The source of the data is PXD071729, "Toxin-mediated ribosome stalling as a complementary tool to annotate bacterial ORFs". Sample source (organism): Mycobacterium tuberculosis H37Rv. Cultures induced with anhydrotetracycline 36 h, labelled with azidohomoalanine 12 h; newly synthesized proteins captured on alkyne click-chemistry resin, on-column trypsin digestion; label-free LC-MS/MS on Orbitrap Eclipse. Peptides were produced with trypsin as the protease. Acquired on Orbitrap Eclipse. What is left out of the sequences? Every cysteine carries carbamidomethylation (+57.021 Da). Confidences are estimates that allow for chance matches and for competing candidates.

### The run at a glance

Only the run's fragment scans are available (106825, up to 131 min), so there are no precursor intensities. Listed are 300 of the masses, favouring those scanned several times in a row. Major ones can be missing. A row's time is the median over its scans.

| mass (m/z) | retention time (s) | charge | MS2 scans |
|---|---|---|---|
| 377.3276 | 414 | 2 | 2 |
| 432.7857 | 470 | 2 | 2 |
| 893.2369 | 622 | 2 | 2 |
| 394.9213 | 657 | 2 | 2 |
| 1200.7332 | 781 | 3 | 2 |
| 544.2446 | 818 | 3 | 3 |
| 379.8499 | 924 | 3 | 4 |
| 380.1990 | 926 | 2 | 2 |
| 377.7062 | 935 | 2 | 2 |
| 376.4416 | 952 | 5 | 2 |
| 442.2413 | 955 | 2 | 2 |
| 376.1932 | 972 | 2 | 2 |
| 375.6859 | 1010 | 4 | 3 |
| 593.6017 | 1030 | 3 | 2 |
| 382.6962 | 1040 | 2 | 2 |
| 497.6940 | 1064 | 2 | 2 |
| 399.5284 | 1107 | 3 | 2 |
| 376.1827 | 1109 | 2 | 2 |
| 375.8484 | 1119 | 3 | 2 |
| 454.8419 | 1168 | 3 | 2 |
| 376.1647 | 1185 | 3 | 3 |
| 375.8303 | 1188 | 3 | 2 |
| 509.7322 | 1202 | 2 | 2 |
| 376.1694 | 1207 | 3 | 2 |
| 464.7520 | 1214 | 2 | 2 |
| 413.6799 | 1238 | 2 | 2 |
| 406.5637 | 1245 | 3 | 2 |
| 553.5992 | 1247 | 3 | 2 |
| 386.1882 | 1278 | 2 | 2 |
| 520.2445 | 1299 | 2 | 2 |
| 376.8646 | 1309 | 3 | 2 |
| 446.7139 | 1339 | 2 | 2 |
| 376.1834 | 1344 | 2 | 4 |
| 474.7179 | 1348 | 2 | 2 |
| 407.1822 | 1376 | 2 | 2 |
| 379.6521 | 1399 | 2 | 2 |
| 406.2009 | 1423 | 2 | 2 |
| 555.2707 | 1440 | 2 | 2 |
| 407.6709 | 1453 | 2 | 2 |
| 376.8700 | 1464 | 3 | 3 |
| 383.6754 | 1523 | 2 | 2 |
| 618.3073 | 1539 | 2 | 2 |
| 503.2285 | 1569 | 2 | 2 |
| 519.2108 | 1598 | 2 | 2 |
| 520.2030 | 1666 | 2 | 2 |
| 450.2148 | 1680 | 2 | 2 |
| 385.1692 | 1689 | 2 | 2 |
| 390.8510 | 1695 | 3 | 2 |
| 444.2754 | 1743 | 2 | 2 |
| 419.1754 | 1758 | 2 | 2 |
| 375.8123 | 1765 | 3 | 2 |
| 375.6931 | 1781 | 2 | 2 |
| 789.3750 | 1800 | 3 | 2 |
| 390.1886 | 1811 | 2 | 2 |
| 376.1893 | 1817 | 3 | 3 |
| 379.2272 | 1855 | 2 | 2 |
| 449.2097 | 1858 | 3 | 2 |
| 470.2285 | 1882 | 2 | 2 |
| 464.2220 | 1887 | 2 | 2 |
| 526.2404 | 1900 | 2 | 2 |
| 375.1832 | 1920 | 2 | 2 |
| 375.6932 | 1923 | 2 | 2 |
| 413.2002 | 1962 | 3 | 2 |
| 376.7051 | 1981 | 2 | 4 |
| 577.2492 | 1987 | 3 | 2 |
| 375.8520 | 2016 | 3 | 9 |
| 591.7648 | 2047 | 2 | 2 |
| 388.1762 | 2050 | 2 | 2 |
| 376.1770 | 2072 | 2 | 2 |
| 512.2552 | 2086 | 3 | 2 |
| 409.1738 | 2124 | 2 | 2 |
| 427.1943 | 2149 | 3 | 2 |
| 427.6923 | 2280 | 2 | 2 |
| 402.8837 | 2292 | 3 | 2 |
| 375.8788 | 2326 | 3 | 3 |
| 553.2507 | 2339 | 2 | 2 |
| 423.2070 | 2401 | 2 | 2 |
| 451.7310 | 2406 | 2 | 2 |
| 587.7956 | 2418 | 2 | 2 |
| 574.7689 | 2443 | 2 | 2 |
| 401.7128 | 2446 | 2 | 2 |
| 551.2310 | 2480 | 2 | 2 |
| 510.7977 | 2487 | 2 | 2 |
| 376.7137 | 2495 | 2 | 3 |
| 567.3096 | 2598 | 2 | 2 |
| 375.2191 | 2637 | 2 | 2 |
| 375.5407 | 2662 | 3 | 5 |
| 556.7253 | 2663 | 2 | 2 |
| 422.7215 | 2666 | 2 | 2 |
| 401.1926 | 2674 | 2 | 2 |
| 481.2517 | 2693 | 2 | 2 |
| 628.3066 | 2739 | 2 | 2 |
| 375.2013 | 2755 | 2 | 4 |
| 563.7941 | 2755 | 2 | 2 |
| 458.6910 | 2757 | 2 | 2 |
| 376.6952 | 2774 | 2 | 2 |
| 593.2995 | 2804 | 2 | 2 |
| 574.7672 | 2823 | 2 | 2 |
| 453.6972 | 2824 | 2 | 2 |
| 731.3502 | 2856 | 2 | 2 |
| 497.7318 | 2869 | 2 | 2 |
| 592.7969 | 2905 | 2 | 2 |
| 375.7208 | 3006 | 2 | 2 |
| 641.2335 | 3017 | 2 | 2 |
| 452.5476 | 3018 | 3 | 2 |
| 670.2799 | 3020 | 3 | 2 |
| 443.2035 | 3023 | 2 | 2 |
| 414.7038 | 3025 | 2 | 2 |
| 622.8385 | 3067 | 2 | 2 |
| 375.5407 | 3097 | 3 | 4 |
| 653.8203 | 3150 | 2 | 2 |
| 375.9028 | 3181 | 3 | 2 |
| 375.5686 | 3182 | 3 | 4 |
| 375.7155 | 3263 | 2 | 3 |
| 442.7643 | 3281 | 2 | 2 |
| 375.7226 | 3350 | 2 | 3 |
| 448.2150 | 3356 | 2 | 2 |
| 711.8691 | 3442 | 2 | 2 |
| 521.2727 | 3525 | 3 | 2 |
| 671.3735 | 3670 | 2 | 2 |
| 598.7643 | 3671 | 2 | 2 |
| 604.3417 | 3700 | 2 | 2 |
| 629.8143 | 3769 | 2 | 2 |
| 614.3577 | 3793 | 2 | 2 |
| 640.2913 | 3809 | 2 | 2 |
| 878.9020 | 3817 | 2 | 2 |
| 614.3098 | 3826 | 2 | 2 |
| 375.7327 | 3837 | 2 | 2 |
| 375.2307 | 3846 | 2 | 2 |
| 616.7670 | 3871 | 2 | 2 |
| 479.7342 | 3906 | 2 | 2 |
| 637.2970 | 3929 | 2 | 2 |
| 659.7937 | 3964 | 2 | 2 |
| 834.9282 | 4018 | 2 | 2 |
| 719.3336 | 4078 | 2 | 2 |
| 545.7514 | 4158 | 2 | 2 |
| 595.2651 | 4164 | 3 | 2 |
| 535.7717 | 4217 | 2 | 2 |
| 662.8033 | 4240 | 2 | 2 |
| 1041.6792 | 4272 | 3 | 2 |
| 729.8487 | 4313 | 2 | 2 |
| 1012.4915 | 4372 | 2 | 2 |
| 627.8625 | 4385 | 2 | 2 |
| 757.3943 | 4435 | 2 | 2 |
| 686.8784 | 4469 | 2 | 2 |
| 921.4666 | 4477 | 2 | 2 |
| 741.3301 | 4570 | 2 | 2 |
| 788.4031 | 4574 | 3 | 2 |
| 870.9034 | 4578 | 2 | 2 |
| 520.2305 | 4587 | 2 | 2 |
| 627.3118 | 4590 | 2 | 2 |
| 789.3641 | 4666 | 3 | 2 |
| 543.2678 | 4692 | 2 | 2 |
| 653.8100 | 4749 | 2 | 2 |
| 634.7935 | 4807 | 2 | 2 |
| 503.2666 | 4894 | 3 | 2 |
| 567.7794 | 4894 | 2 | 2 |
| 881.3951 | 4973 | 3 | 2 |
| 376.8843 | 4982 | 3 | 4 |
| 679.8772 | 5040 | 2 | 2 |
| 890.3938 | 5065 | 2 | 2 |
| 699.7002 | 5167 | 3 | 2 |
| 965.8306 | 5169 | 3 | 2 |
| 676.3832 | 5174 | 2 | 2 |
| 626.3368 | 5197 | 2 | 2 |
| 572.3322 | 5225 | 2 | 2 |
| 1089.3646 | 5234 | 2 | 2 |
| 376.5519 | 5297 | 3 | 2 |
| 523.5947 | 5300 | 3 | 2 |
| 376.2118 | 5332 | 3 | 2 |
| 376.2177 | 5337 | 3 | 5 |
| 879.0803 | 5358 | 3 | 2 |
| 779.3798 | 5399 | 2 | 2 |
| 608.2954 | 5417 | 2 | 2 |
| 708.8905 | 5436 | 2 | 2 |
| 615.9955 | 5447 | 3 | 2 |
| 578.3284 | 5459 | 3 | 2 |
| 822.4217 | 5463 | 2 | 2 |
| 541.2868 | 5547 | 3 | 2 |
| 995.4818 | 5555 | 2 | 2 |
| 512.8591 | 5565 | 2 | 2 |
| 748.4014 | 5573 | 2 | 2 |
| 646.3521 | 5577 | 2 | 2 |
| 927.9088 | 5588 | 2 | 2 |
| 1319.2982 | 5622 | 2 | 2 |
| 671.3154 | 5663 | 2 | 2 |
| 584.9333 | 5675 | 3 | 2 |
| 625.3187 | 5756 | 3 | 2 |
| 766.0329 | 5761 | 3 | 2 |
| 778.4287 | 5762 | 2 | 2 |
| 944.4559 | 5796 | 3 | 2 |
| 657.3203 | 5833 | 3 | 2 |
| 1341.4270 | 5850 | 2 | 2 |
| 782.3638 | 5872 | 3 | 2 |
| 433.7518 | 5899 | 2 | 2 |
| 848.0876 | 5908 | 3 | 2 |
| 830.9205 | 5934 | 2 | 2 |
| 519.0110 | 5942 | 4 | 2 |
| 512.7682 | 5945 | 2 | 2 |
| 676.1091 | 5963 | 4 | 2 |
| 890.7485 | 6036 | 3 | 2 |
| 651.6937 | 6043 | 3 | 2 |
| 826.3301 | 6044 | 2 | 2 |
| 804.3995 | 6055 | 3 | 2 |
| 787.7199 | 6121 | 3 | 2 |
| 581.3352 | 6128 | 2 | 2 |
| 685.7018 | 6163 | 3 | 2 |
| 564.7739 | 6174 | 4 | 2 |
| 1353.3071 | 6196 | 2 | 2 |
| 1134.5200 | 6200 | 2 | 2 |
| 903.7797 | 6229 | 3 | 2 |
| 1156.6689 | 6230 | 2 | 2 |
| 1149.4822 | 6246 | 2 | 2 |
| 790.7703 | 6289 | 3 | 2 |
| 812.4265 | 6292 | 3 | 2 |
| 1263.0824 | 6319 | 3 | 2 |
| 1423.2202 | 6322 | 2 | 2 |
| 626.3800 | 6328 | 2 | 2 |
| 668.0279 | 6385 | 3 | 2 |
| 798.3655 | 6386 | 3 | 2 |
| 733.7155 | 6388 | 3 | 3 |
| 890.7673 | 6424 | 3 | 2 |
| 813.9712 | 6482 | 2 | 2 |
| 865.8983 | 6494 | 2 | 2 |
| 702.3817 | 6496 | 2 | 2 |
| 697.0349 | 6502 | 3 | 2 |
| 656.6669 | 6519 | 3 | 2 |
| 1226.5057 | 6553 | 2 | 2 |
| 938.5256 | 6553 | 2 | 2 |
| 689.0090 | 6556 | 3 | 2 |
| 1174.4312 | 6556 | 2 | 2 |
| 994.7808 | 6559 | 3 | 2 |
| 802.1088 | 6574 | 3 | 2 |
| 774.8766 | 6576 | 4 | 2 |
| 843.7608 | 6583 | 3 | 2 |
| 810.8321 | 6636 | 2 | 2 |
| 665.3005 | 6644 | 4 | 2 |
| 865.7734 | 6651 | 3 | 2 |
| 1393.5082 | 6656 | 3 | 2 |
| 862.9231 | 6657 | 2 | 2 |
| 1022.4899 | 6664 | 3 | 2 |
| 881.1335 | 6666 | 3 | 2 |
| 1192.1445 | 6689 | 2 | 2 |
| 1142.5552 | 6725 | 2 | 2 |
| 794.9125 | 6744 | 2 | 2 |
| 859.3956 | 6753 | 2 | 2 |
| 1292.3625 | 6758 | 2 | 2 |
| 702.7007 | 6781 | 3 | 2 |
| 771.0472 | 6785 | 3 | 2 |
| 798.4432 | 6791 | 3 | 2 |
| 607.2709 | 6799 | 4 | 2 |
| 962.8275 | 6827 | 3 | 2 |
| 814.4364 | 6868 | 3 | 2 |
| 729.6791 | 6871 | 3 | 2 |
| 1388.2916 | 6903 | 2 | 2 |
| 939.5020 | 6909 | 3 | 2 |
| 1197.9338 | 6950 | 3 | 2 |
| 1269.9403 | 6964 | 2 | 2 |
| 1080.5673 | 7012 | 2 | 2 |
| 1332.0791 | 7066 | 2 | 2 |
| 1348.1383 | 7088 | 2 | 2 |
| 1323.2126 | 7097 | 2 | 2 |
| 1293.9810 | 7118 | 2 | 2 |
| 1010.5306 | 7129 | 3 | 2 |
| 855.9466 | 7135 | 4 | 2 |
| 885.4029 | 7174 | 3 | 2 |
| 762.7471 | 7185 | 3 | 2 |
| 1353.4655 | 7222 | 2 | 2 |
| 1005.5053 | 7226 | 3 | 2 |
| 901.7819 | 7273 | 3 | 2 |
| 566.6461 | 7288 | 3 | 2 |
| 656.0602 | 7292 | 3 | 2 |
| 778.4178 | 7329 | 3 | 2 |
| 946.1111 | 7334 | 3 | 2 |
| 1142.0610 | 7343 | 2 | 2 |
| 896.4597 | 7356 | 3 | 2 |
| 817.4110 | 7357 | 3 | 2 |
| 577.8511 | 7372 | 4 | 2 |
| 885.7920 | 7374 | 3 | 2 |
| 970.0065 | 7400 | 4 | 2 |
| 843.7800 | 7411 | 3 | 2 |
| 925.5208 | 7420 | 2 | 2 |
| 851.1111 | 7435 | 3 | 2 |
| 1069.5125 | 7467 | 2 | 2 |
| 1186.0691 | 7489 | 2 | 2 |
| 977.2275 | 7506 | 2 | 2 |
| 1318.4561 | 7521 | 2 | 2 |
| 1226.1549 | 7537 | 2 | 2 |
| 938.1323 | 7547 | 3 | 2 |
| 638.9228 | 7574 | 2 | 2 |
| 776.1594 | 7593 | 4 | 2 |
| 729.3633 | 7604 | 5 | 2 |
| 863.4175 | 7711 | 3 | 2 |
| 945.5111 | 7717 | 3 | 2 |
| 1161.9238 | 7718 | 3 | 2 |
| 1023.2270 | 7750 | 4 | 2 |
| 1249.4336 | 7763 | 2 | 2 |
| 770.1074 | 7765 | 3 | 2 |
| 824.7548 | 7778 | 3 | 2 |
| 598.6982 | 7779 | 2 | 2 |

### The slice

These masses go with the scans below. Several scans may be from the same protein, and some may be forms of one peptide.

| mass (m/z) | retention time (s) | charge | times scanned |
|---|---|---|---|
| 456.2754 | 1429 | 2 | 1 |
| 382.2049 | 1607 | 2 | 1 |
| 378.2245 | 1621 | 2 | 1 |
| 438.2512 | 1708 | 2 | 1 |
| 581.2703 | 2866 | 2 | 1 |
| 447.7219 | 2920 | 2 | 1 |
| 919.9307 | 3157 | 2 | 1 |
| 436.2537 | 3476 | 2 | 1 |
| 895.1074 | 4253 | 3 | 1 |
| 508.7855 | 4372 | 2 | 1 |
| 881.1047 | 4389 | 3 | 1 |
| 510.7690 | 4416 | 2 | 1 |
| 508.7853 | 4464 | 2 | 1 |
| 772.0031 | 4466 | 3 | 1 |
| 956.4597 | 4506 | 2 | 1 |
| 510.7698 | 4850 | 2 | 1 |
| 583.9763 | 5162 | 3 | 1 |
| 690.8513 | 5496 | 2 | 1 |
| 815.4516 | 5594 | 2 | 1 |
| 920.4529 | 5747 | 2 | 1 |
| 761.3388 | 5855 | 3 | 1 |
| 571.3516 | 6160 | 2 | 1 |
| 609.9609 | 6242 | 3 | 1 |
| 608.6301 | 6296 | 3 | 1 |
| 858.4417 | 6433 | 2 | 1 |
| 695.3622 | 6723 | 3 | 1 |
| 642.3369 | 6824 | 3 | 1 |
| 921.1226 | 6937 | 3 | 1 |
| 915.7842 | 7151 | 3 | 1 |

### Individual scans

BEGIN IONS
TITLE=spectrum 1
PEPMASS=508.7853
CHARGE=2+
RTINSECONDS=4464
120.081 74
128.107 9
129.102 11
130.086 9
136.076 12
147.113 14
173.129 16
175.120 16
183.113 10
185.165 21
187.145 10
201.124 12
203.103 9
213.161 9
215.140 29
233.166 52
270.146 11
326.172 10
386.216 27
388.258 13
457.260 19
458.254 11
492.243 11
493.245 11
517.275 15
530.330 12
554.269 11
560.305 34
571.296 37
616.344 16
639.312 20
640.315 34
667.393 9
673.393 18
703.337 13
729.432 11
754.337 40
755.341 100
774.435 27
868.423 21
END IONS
Marked peaks:
147.113: y1 +K
388.258: y4 +LGA
560.305: y6 +GD
673.393: y7 +L
774.435: y8 +T
457.260: b4
129.102: y1-18
130.086: y1-17
201.124: y2-17
326.172: b3-18
215.140: a2
Ranking:
1. EITLGDLGAK [99%]
Source protein: Biotin synthase (bioB, P9WPQ7)

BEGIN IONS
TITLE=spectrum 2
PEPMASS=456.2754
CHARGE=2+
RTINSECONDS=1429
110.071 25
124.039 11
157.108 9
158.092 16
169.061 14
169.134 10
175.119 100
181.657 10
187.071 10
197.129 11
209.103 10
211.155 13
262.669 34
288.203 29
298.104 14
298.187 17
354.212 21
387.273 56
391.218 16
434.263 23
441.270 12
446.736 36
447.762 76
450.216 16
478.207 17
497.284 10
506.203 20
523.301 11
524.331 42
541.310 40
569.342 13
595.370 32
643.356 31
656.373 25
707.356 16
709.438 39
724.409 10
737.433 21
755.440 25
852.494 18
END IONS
Marked peaks:
175.119: y1 +R
569.342: y5
656.373: y6 +S
755.440: y7 +V
541.310: b5
737.433: b7 +PV
157.108: y1-18
158.092: y1-17
354.212: y3-17
523.301: b5-18
709.438: a7
447.762: p-17^2
Ranking:
1. RVSPTPVR [99%]
Source protein: Putative pre-16S rRNA nuclease (Rv2554c, P9WGV7)

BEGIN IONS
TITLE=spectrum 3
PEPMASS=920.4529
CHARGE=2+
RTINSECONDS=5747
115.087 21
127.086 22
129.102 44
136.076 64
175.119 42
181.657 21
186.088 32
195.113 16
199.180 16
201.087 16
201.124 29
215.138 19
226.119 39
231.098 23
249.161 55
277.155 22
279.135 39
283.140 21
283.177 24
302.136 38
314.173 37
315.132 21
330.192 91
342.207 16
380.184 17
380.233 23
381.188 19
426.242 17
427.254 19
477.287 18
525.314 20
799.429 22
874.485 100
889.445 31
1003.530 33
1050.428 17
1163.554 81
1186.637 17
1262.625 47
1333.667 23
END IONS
Marked peaks:
175.119: y1 +R
874.485: y8
1003.530: y9 +E
1163.554: y10 +C
1262.625: y11 +V
1333.667: y12 +A
277.155: b2 +YL
249.161: a2
302.136: int TEA
136.076: immonium Y
Ranking:
1. YLTEAVCEPLGMVTTR [90%]
Source protein: Conserved protein (Rv2257c, O53531)

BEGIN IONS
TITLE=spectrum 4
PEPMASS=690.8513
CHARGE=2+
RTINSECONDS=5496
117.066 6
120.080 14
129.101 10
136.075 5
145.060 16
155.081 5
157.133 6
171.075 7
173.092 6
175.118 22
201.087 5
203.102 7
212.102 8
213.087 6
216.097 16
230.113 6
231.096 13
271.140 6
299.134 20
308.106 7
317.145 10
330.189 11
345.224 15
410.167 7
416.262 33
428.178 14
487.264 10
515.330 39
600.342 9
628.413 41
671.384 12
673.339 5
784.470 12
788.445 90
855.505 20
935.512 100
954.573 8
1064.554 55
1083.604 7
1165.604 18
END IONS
Marked peaks:
175.118: y1 +R
345.224: y3 +AV
416.262: y4 +A
515.330: y5 +V
628.413: y6 +I
788.445: y7 +C
935.512: y8 +F
1064.554: y9 +E
1165.604: y10 +T
145.060: b2 +SG
216.097: b3 +A
317.145: b4 +T
299.134: b4-18
428.178: b5-18
117.066: a2
155.081: int AT-18
173.092: int AT
203.102: int TE-28
212.102: int GAT-18
213.087: int TE-18
230.113: int GAT
231.096: int TE
308.106: int FC
120.080: immonium F
Ranking:
1. SGATEFCIVAAVR [99%]
Source protein: Biotin synthase (bioB, P9WPQ7)
Probably co-isolated: AGVAEVALALPSAGR (2+), giving y5 487.264, y6 600.342, y7 671.384, y8 784.470, y9 855.505, y10 954.573

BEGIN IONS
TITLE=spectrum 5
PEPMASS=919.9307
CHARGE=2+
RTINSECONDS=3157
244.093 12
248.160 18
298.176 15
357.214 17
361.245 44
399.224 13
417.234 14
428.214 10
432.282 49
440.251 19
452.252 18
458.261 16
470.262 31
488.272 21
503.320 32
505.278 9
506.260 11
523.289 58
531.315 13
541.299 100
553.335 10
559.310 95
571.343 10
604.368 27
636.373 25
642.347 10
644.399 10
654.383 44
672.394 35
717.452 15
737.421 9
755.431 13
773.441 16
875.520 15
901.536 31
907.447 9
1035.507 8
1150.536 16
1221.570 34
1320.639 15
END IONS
Marked peaks:
506.260: y5
907.447: y9
1035.507: y10 +Q
1150.536: y11 +D
1221.570: y12 +A
1320.639: y13 +V
244.093: b3 +DAG
Ranking:
1. DAGFQVADQTNSVNSSAK [90%]
Source protein: Murein polymerase (ponA2, A0A5R1Z6W3)

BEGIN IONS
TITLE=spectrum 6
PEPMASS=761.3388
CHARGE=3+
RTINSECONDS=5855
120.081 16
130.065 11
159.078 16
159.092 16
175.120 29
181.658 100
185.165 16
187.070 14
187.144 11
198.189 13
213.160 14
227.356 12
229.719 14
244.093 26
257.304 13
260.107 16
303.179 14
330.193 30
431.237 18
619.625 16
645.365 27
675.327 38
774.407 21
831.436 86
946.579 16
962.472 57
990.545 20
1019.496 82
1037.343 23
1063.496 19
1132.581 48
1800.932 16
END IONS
Marked peaks:
175.120: y1 +R
303.179: y2 +Q
431.237: y3 +Q
645.365: y5 +TL
774.407: y6 +E
831.436: y7 +G
962.472: y8 +M
1019.496: y9 +G
1132.581: y10 +L
187.070: b2 +DA
244.093: b3 +G
1037.343: b10
159.078: a2
260.107: int VC
Ranking:
1. DAGMEVCCGGILGMGETLQQR [99%]
Source protein: Biotin synthase (bioB, P9WPQ7)

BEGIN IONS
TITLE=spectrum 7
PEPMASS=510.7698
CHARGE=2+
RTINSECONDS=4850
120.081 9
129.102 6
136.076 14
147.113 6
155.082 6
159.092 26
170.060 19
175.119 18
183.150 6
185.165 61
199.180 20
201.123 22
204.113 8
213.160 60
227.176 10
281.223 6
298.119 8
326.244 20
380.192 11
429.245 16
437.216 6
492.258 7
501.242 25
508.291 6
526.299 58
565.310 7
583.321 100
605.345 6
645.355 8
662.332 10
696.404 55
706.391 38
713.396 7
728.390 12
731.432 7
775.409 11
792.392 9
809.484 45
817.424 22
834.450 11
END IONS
Marked peaks:
175.119: y1 +R
492.258: y4 +SMV
605.345: y5 +L
706.391: y6 +T
834.450: y7 +Q
817.424: y7-17
298.119: b2-17
159.092: immonium W
Ranking:
1. WQTLSMVR [99%]
Source protein: Biotin synthase (bioB, P9WPQ7)
Probably co-isolated: VLLLGPPGAGK (2+), giving y1 147.113, b2 213.160, b3 326.244, y5 429.245, y6 526.299, y7 583.321, y8 696.404, y9 809.484

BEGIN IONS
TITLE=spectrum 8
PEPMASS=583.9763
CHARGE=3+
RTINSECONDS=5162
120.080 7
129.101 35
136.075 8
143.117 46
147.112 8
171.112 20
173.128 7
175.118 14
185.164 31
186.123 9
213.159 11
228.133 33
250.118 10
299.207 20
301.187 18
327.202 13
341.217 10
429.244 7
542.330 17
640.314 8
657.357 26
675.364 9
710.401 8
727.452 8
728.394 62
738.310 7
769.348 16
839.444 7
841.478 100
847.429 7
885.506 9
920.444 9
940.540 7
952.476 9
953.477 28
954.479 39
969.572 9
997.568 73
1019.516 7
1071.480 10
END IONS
Marked peaks:
175.118: y1 +R
847.429: y7
1019.516: y9 +TA
728.394: y13-17^2
250.118: a2
136.075: immonium Y
Ranking:
1. NYQLLVTAQTDAEKR [60%]
Source protein: Murein polymerase (ponA2, A0A5R1Z6W3), if the peptide is right
Probably co-isolated: AVGVLADLQGPK (2+), giving y1 147.112, b2 171.112, b3 228.133, y3 301.187, b4 327.202, y4 429.244, y5 542.330, y6 657.357, y8 841.478, y9 940.540, y10 997.568

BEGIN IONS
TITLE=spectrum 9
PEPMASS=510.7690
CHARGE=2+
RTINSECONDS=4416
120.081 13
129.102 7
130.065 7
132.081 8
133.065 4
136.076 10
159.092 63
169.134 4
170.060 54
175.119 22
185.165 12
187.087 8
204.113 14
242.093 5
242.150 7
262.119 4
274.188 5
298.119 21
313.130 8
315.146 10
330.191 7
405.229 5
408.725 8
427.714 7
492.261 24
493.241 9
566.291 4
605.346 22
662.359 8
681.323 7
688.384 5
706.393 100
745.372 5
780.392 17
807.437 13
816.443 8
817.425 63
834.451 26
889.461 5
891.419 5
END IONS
Same precursor as scan 7, but 7 min earlier. Shared peaks include that scan's y1, y4, y5, y6 and y7.
Marked peaks:
175.119: y1 +R
274.188: y2 +V
405.229: y3 +M
492.261: y4 +S
605.346: y5 +L
706.393: y6 +T
834.451: y7 +Q
315.146: b2 +WQ
688.384: y6-18
816.443: y7-18
817.425: y7-17
408.725: y7-18^2
298.119: b2-17
159.092: immonium W
Ranking:
1. WQTLSMVR [99%]
Source protein: Biotin synthase (bioB, P9WPQ7)

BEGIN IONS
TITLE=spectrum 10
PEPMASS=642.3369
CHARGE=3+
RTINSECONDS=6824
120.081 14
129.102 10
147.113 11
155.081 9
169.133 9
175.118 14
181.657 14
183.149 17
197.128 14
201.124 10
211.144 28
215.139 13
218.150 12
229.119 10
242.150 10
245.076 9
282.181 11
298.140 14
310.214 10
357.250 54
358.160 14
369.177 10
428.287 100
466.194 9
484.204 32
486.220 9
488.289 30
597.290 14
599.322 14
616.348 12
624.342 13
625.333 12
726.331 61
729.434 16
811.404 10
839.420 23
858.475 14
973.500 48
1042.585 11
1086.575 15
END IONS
Marked peaks:
147.113: y1 +K
357.250: y3 +PL
488.289: y4 +M
616.348: y5 +Q
729.434: y6 +L
858.475: y7 +E
973.500: y8 +D
298.140: b3 +PAE
369.177: b4 +A
484.204: b5 +D
597.290: b6 +L
726.331: b7 +E
839.420: b8 +L
129.102: y1-18
599.322: y5-17
466.194: b5-18
183.149: int PL-28
201.124: int DL-28
211.144: int PL
229.119: int DL
242.150: int LQ
245.076: int DE
358.160: int DLE
486.220: int DELQ
Ranking:
1. PAEADLELLDELQMPLK [99%]
Source protein: Biotin synthase (bioB, P9WPQ7)

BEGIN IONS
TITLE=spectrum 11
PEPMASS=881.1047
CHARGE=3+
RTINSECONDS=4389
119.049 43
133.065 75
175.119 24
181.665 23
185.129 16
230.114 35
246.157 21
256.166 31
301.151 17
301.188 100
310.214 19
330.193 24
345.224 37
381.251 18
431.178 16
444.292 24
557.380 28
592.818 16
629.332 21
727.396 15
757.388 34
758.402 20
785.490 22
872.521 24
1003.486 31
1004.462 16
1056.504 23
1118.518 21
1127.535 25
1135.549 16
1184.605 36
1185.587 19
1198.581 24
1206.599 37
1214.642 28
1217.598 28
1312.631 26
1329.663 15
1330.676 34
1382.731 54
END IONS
Marked peaks:
175.119: y1 +R
246.157: y2 +A
345.224: y3 +V
444.292: y4 +V
557.380: y5 +L
785.490: y7 +DI
872.521: y8 +S
1214.642: y12
1329.663: y13 +D
1135.549: y22^2
1206.599: y24^2 +AA
230.114: b2 +TQ
301.151: b3 +A
629.332: b6 +ATR
1056.504: b10
1127.535: b11 +A
1312.631: b13 +GQ
1198.581: b24^2
Ranking:
1. TQAATRPTNDAGQDGGNNSDILVVAR [99%]
Source protein: Biotin synthase (bioB, P9WPQ7)

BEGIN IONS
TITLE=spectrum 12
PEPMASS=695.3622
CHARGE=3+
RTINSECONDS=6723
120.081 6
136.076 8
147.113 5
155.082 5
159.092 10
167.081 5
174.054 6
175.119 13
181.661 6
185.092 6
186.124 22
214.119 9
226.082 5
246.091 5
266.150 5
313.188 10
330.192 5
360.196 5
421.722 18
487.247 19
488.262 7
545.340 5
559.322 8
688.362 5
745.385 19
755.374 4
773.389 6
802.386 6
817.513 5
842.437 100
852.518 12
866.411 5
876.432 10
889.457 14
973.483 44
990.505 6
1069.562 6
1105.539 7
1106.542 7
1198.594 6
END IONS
Marked peaks:
175.119: y1 +R
559.322: y5
688.362: y6 +E
745.385: y7 +G
842.437: y8 +P
421.722: y8^2
1069.562: y10 +NL
214.119: b2 +NV
313.188: b3 +V
773.389: b7
755.374: b7-18
186.124: a2
155.082: int PG
Ranking:
1. NVVLDTMIENLPGEAEALR [99%]
Source protein: Murein polymerase (ponA2, A0A5R1Z6W3)

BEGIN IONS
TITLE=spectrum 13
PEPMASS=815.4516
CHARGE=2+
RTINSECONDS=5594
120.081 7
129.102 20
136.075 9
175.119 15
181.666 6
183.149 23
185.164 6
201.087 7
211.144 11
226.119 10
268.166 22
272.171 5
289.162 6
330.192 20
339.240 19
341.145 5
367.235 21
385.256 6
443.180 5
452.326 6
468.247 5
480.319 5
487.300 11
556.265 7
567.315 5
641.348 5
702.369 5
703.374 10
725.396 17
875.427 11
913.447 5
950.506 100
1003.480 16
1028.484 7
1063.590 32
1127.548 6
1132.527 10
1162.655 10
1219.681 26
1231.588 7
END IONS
Marked peaks:
175.119: y1 +R
272.171: y2 +P
385.256: y3 +L
725.396: y6 +PNE
950.506: y8 +PQ
1063.590: y9 +L
1162.655: y10 +V
1219.681: y11 +G
201.087: b2 +AE
468.247: b5 +PLG
567.315: b6 +V
183.149: int PL-28
211.144: int PL
226.119: int PQ
268.166: int PLG
341.145: int PNE
367.235: int PLGV
480.319: int PLGVL
Ranking:
1. AEPLGVLPQPNELPR [99%]
Source protein: Murein polymerase (ponA2, A0A5R1Z6W3)

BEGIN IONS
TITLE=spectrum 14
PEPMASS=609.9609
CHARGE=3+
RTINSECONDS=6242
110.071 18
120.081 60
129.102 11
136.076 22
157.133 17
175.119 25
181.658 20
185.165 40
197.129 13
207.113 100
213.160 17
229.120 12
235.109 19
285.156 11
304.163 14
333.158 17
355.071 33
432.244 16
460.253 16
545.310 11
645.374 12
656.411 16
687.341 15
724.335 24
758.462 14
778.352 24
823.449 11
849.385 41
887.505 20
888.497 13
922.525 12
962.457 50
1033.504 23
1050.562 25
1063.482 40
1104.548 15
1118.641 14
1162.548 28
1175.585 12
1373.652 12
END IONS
Marked peaks:
175.119: y1 +R
304.163: y2 +E
724.335: y5 +TW[+3.9949]E
1063.482: y8 +TTH
1162.548: y9 +V
235.109: b2 +SF
1104.548: b10
207.113: a2
285.156: int ANV
333.158: int FAN
110.071: immonium H
120.081: immonium F
Ranking:
1. SFFANVVTTHTW[+3.9949]EER [40%]
Source protein: Biotin synthase (bioB, P9WPQ7), if the peptide is right

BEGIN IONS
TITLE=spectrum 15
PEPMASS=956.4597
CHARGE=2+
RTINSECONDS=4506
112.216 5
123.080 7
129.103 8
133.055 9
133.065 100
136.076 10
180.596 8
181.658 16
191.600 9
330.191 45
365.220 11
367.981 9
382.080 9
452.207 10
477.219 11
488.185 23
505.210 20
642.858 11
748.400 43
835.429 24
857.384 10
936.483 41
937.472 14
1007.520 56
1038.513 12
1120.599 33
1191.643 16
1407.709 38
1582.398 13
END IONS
Marked peaks:
365.220: y3 +FAK
748.400: y7
835.429: y8 +S
936.483: y9 +T
1007.520: y10 +A
1120.599: y11 +L
1191.643: y12 +A
1407.709: y14 +TD
505.210: b5
129.103: y1-18
488.185: b5-17
Ranking:
1. GSM[+15.9949]NVTDALATSPNTAFAK [90%]
Source protein: Murein polymerase (ponA2, A0A5R1Z6W3)

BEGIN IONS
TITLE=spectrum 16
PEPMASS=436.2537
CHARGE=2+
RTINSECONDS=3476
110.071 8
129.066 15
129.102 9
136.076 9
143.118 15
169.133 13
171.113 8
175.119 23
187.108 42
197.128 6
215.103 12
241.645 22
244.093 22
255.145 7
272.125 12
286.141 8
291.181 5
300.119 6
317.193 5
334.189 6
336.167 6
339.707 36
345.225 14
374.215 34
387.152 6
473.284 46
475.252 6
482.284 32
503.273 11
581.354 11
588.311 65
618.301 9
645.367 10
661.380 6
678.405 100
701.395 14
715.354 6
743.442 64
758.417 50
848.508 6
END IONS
Marked peaks:
175.119: y1 +R
317.193: y3 +AA
374.215: y4 +G
473.284: y5 +V
588.311: y6 +D
701.395: y7 +I
758.417: y8 +G
171.113: b2 +LG
143.118: a2
272.125: int DVG
286.141: int GID
Ranking:
1. LGIDVGAAR [99%]
Source protein: Putative pre-16S rRNA nuclease (Rv2554c, P9WGV7)
Probably co-isolated: GADVDGIPVHAVR (3+), giving b2 129.066, b3 244.093, y3 345.225, y4 482.284, y5 581.354, y6 678.405, y8 848.508

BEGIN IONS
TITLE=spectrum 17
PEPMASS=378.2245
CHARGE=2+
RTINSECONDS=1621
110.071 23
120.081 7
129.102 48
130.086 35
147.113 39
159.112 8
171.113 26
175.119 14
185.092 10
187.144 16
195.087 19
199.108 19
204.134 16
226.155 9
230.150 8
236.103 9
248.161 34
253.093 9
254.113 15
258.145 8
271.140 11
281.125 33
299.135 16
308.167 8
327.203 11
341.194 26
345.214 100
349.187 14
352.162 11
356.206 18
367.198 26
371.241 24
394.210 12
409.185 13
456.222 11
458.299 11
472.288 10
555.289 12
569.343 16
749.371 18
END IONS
Marked peaks:
175.119: y1 +R
371.241: y3 +PV
472.288: y4 +T
569.343: y5 +P
367.198: b4-18
159.112: a2
Ranking:
1. VSPTPVR [90%]
Source protein: Putative pre-16S rRNA nuclease (Rv2554c, P9WGV7)

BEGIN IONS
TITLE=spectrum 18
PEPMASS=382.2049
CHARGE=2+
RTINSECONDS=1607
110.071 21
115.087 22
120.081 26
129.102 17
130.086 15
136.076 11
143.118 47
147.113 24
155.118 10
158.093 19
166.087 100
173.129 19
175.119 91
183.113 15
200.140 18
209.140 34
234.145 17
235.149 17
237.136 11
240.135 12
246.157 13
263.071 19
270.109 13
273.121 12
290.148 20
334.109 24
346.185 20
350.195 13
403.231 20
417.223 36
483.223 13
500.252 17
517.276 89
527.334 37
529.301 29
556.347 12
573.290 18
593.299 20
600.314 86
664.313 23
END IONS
Marked peaks:
147.113: y1 +K
593.299: y5
129.102: y1-18
130.086: y1-17
529.301: y5-64
143.118: a2
Ranking:
1. AVDM[+15.9949]AIK [90%]
Source protein: Murein polymerase (ponA2, A0A5R1Z6W3)

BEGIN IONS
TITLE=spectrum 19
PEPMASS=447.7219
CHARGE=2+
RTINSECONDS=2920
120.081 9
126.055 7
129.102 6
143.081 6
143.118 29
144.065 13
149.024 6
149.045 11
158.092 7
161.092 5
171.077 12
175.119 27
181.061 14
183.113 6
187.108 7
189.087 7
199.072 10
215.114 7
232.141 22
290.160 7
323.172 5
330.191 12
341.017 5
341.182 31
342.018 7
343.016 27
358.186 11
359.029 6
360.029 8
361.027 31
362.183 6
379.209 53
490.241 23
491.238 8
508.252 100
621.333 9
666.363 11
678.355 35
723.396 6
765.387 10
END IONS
Marked peaks:
175.119: y1 +R
232.141: y2 +G
379.209: y3 +F
508.252: y4 +E
621.333: y5 +I
678.355: y6 +G
765.387: y7 +S
158.092: y1-17
215.114: y2-17
362.183: y3-17
490.241: y4-18
199.072: b2-18
189.087: a2
120.081: immonium F
Ranking:
1. ESGIEFGR [99%]
Source protein: Conserved protein (Rv2257c, O53531)

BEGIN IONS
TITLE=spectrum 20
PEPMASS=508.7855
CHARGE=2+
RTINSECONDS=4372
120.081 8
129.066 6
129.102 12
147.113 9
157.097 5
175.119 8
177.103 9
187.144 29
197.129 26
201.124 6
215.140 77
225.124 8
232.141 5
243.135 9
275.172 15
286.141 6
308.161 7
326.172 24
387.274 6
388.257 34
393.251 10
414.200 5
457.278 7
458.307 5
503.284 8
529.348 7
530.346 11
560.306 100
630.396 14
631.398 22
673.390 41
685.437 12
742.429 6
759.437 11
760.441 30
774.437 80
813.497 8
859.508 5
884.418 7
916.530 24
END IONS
Same precursor as scan 1, but 2 min earlier. Shared peaks include that scan's y1, y4, y6, y7 and y8.
Marked peaks:
147.113: y1 +K
275.172: y3 +GA
388.257: y4 +L
503.284: y5 +D
560.306: y6 +G
673.390: y7 +L
774.437: y8 +T
243.135: b2 +EI
129.102: y1-18
201.124: y2-17
225.124: b2-18
326.172: b3-18
215.140: a2
129.066: int GA
286.141: int LGD
Ranking:
1. EITLGDLGAK [99%]
Source protein: Biotin synthase (bioB, P9WPQ7)

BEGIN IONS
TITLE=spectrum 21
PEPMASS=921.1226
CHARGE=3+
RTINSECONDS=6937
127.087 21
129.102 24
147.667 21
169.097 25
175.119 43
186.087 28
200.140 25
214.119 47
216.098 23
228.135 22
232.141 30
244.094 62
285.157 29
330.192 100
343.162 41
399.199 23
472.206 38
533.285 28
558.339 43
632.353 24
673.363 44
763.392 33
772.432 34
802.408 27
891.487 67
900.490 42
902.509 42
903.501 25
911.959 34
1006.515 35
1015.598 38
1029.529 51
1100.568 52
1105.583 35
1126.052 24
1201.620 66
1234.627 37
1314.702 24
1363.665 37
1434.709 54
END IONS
Marked peaks:
175.119: y1 +R
558.339: y5
673.363: y6 +D
772.432: y7 +V
900.490: y8 +Q
1029.529: y9 +E
1100.568: y10 +A
1201.620: y11 +T
1314.702: y12 +L
244.094: b2 +NE
343.162: b3 +V
472.206: b4 +E
216.098: a2
Ranking:
1. NEVEINIACSLGM[+15.9949]LTAEQVDQLAAR [99%]
Source protein: Biotin synthase (bioB, P9WPQ7)
Probably co-isolated: VNANIGNSAVTSSIAEEVDKMVWATR (3+), giving b2 214.119, b3 285.157, b4 399.199, y4 533.285, y5 632.353, y6 763.392, y7 891.487, y8 1006.515, y9 1105.583, y10 1234.627, y11 1363.665, y12 1434.709

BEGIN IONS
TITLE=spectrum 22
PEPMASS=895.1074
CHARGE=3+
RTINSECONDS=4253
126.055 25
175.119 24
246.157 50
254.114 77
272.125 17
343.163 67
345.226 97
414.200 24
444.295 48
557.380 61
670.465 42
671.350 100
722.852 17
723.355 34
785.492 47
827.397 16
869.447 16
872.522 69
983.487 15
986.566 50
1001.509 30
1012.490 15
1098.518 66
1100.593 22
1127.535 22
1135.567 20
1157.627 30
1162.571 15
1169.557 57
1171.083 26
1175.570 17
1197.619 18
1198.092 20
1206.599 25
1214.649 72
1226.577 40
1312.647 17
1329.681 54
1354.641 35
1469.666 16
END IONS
Compared with scan 11, this peptide measures about 42.01 Da heavier. Recurring here: scan 11's y4, y5, y7, y8, y12, y13, y22^2 and y24^2. Shifted by that mass: scan 11's b2 to 272.125, b3 to 343.163, b6 to 671.350, b10 to 1098.518, b11 to 1169.557.
Marked peaks:
175.119: y1 +R
246.157: y2 +A
345.226: y3 +V
444.295: y4 +V
557.380: y5 +L
670.465: y6 +I
785.492: y7 +D
872.522: y8 +S
986.566: y9 +N
1157.627: y11 +GN
1214.649: y12 +G
1329.681: y13 +D
1135.567: y22^2
1171.083: y23^2 +A
1206.599: y24^2 +A
272.125: b2 +[+42.0106]-TQ
343.163: b3 +A
414.200: b4 +A
671.350: b6 +TR
869.447: b8 +PT
983.487: b9 +N
1098.518: b10 +D
1169.557: b11 +A
1226.577: b12 +G
1354.641: b13 +Q
1469.666: b14 +D
1197.619: y12-17
1312.647: y13-17
1162.571: y23-17^2
1198.092: y24-17^2
254.114: b2-18
Ranking:
1. [+42.0106]-TQAATRPTNDAGQDGGNNSDILVVAR [99%]
Source protein: Biotin synthase (bioB, P9WPQ7)

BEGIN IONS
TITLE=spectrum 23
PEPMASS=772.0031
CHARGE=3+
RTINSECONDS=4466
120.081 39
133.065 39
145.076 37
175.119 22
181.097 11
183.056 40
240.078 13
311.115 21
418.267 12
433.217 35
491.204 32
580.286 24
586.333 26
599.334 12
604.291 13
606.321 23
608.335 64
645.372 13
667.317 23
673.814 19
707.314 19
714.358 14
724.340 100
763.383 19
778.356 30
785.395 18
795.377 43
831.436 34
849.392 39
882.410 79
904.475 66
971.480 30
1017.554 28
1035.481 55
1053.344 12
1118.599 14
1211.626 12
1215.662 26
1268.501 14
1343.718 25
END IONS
Against scan 6, this peptide measures about 31.99 Da heavier. Recurring here: that scan's y1, y5 and y7.
Marked peaks:
175.119: y1 +R
645.372: y5
831.436: y7 +GE
1035.481: y9 +GM[+15.9949]
1053.344: b10
Ranking:
1. DAGM[+15.9949]EVCCGGILGM[+15.9949]GETLQQR [90%]
Source protein: Biotin synthase (bioB, P9WPQ7)

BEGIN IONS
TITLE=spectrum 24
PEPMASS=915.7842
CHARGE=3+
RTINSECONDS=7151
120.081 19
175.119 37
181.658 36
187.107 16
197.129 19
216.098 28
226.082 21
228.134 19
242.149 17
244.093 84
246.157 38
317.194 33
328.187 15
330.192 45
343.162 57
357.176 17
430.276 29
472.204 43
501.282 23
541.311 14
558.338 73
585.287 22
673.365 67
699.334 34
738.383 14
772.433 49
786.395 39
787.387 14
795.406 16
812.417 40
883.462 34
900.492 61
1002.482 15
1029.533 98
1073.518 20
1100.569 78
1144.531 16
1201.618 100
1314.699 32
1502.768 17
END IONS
Against scan 21, the neutral mass is about 16.02 Da lighter. The peaks in common include scan 21's y5, y6, y7, y8, y9, y10, y11 and y12.
Marked peaks:
175.119: y1 +R
246.157: y2 +A
317.194: y3 +A
430.276: y4 +L
558.338: y5 +Q
673.365: y6 +D
772.433: y7 +V
900.492: y8 +Q
1029.533: y9 +E
1100.569: y10 +A
1201.618: y11 +T
1314.699: y12 +L
1502.768: y14 +GM
244.093: b2 +NE
343.162: b3 +V
472.204: b4 +E
585.287: b5 +I
699.334: b6 +N
812.417: b7 +I
883.462: b8 +A
541.311: y5-17
226.082: b2-18
216.098: a2
228.134: int IN
242.149: int QL
357.176: int EIN
Ranking:
1. NEVEINIACSLGMLTAEQVDQLAAR [90%]
Source protein: Biotin synthase (bioB, P9WPQ7)

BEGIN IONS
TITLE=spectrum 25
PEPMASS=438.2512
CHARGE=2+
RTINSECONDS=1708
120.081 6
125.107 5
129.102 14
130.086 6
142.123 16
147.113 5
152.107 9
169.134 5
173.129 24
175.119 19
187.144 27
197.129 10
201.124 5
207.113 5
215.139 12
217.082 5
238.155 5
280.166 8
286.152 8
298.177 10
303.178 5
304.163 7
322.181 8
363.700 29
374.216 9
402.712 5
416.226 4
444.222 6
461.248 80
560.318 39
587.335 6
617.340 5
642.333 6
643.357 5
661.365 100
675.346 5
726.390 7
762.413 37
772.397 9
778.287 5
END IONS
Marked peaks:
175.119: y1 +R
303.178: y2 +Q
374.216: y3 +A
461.248: y4 +S
560.318: y5 +V
661.365: y6 +T
762.413: y7 +T
215.139: b2 +LT
286.152: y2-17
444.222: y4-17
643.357: y6-18
322.181: y6-18^2
197.129: b2-18
298.177: b3-18
187.144: a2
173.129: int TV-28
201.124: int TV
Ranking:
1. LTTVSAQR [99%]
Source protein: Putative pre-16S rRNA nuclease (Rv2554c, P9WGV7)

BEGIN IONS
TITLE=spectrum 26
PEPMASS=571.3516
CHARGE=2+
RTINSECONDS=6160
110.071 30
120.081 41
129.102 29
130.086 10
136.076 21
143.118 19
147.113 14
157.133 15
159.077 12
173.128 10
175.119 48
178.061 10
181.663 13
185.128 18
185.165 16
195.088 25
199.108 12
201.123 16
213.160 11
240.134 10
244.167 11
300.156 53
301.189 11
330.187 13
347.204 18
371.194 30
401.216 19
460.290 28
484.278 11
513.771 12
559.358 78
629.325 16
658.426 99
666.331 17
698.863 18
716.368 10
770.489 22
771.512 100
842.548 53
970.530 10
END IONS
Marked peaks:
175.119: y1 +R
347.204: y3 +TA
460.290: y4 +L
559.358: y5 +V
658.426: y6 +V
771.512: y7 +L
842.548: y8 +A
300.156: b3 +ADL
371.194: b4 +A
484.278: b5 +L
159.077: a2
157.133: int LA-28
185.128: int LA
185.165: int LV-28
213.160: int LV
Ranking:
1. ADLALVVLTAR [99%]
Source protein: Conserved protein (Rv2257c, O53531)

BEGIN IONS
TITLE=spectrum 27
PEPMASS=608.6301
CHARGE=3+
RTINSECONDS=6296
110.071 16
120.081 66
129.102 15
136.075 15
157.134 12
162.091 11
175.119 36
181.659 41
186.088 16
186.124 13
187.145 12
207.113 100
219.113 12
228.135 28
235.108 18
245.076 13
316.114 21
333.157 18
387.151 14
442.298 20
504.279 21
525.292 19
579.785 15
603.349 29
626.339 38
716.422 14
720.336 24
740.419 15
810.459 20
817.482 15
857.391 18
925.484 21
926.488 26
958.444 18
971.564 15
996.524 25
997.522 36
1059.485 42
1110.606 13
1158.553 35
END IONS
Marked peaks:
175.119: y1 +R
720.336: y5
857.391: y6 +H
958.444: y7 +T
1059.485: y8 +T
1158.553: y9 +V
579.785: y9^2
235.108: b2 +SF
207.113: a2
186.088: int AN
219.113: int FA
333.157: int FAN
110.071: immonium H
120.081: immonium F
Ranking:
1. SFFANVVTTHTWEER [99%]
Source protein: Biotin synthase (bioB, P9WPQ7)
Probably co-isolated: GGLVDEAALADAITGGHVR (3+), giving b3 228.135, y5 525.292, y6 626.339, y8 810.459, y9 925.484, y10 996.524

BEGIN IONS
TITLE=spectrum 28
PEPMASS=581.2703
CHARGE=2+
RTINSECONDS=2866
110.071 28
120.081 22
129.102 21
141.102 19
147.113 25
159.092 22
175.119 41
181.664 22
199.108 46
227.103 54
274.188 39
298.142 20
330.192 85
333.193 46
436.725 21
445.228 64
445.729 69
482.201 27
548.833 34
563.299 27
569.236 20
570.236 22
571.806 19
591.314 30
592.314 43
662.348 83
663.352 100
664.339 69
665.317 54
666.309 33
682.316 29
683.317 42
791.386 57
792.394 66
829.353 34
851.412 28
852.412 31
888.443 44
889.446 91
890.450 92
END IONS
Marked peaks:
147.113: y1 +K
333.193: y2 +W
829.353: b8
129.102: y1-18
110.071: immonium H
120.081: immonium F
159.092: immonium W
Ranking:
1. FADHSGVDWK [60%]
Source protein: Murein polymerase (ponA2, A0A5R1Z6W3), if the peptide is right
Probably co-isolated: SEHQSLPAPEASTEVR (3+), giving y1 175.119, y2 274.188, b4 482.201, y5 591.314, y6 662.348, b6 682.316, y7 791.386, y8 888.443

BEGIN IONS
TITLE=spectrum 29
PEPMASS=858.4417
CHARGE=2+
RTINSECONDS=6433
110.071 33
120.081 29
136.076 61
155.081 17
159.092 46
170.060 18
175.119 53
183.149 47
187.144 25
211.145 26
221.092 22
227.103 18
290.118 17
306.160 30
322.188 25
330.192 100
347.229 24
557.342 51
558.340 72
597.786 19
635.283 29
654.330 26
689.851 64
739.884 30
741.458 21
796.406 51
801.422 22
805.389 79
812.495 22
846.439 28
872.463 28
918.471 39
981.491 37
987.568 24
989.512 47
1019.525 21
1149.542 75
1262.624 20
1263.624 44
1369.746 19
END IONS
Marked peaks:
347.229: y3 +SLK
987.568: y9
1369.746: y13
741.458: y7-18
159.092: immonium W
Ranking:
1. WCGPEVEVEGIISLK [60%]
Source protein: Biotin synthase (bioB, P9WPQ7), if the peptide is right
Probably co-isolated: YGMTLCALGIAEEMR (2+), giving y1 175.119, b2 221.092, y2 306.160, y5 635.283, y7 805.389, y8 918.471, y9 989.512, y10 1149.542, y11 1262.624

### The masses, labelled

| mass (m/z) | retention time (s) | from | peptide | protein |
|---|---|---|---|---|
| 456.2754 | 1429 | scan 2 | RVSPTPVR | Rv2554c |
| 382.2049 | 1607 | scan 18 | AVDM[+15.9949]AIK | ponA2 |
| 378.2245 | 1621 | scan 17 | VSPTPVR | Rv2554c |
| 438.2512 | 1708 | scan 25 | LTTVSAQR | Rv2554c |
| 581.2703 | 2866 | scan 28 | FADHSGVDWK (uncertain) | ponA2, if the peptide is right |
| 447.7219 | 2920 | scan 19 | ESGIEFGR | Conserved protein (O53531) |
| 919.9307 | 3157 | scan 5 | DAGFQVADQTNSVNSSAK | ponA2 |
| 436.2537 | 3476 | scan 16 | LGIDVGAAR | Rv2554c |
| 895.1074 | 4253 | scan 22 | [+42.0106]-TQAATRPTNDAGQDGGNNSDILVVAR | bioB |
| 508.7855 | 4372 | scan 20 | EITLGDLGAK | bioB |
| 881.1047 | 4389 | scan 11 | TQAATRPTNDAGQDGGNNSDILVVAR | bioB |
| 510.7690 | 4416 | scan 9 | WQTLSMVR | bioB |
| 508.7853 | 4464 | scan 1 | EITLGDLGAK | bioB |
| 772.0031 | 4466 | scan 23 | DAGM[+15.9949]EVCCGGILGM[+15.9949]GETLQQR | bioB |
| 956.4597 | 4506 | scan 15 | GSM[+15.9949]NVTDALATSPNTAFAK | ponA2 |
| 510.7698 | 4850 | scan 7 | WQTLSMVR | bioB |
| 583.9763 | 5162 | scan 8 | NYQLLVTAQTDAEKR (uncertain) | ponA2, if the peptide is right |
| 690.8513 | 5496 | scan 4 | SGATEFCIVAAVR | bioB |
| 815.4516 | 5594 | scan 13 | AEPLGVLPQPNELPR | ponA2 |
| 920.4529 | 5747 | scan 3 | YLTEAVCEPLGMVTTR | Conserved protein (O53531) |
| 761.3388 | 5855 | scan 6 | DAGMEVCCGGILGMGETLQQR | bioB |
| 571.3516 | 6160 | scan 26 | ADLALVVLTAR | Conserved protein (O53531) |
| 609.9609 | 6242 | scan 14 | SFFANVVTTHTW[+3.9949]EER (only a guess) | bioB, if the peptide is right |
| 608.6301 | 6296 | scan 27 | SFFANVVTTHTWEER | bioB |
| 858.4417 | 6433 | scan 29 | WCGPEVEVEGIISLK (uncertain) | bioB, if the peptide is right |
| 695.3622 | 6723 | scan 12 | NVVLDTMIENLPGEAEALR | ponA2 |
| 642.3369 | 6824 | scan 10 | PAEADLELLDELQMPLK | bioB |
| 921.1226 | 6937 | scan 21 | NEVEINIACSLGM[+15.9949]LTAEQVDQLAAR | bioB |
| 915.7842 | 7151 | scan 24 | NEVEINIACSLGMLTAEQVDQLAAR | bioB |

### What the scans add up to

- Scans 1, 4, 6, 7, 9, 10, 11, 20, 21, 22, 23, 24 and 27: 8 peptides of Biotin synthase (bioB, P9WPQ7). These scans cover residues 2-27, 122-134, 153-177, 191-234, 296-305 and 327-343 of its 349 residues. Scans 14 and 29 may belong here too.
- Scans 2, 16, 17 and 25: 4 peptides of Putative pre-16S rRNA nuclease (Rv2554c, P9WGV7). These scans cover residues 25-33, 105-112 and 118-125 of its 170 residues.
- Scans 3, 19 and 26: 3 peptides of Conserved protein (Rv2257c, O53531). These scans cover residues 114-137 and 240-250 of its 272 residues.
- Scans 5, 12, 13, 15 and 18: 5 peptides of Murein polymerase (ponA2, A0A5R1Z6W3). These scans cover residues 250-268, 272-286, 453-471, 481-487 and 720-737 of its 810 residues. Scans 8 and 28 may belong here too.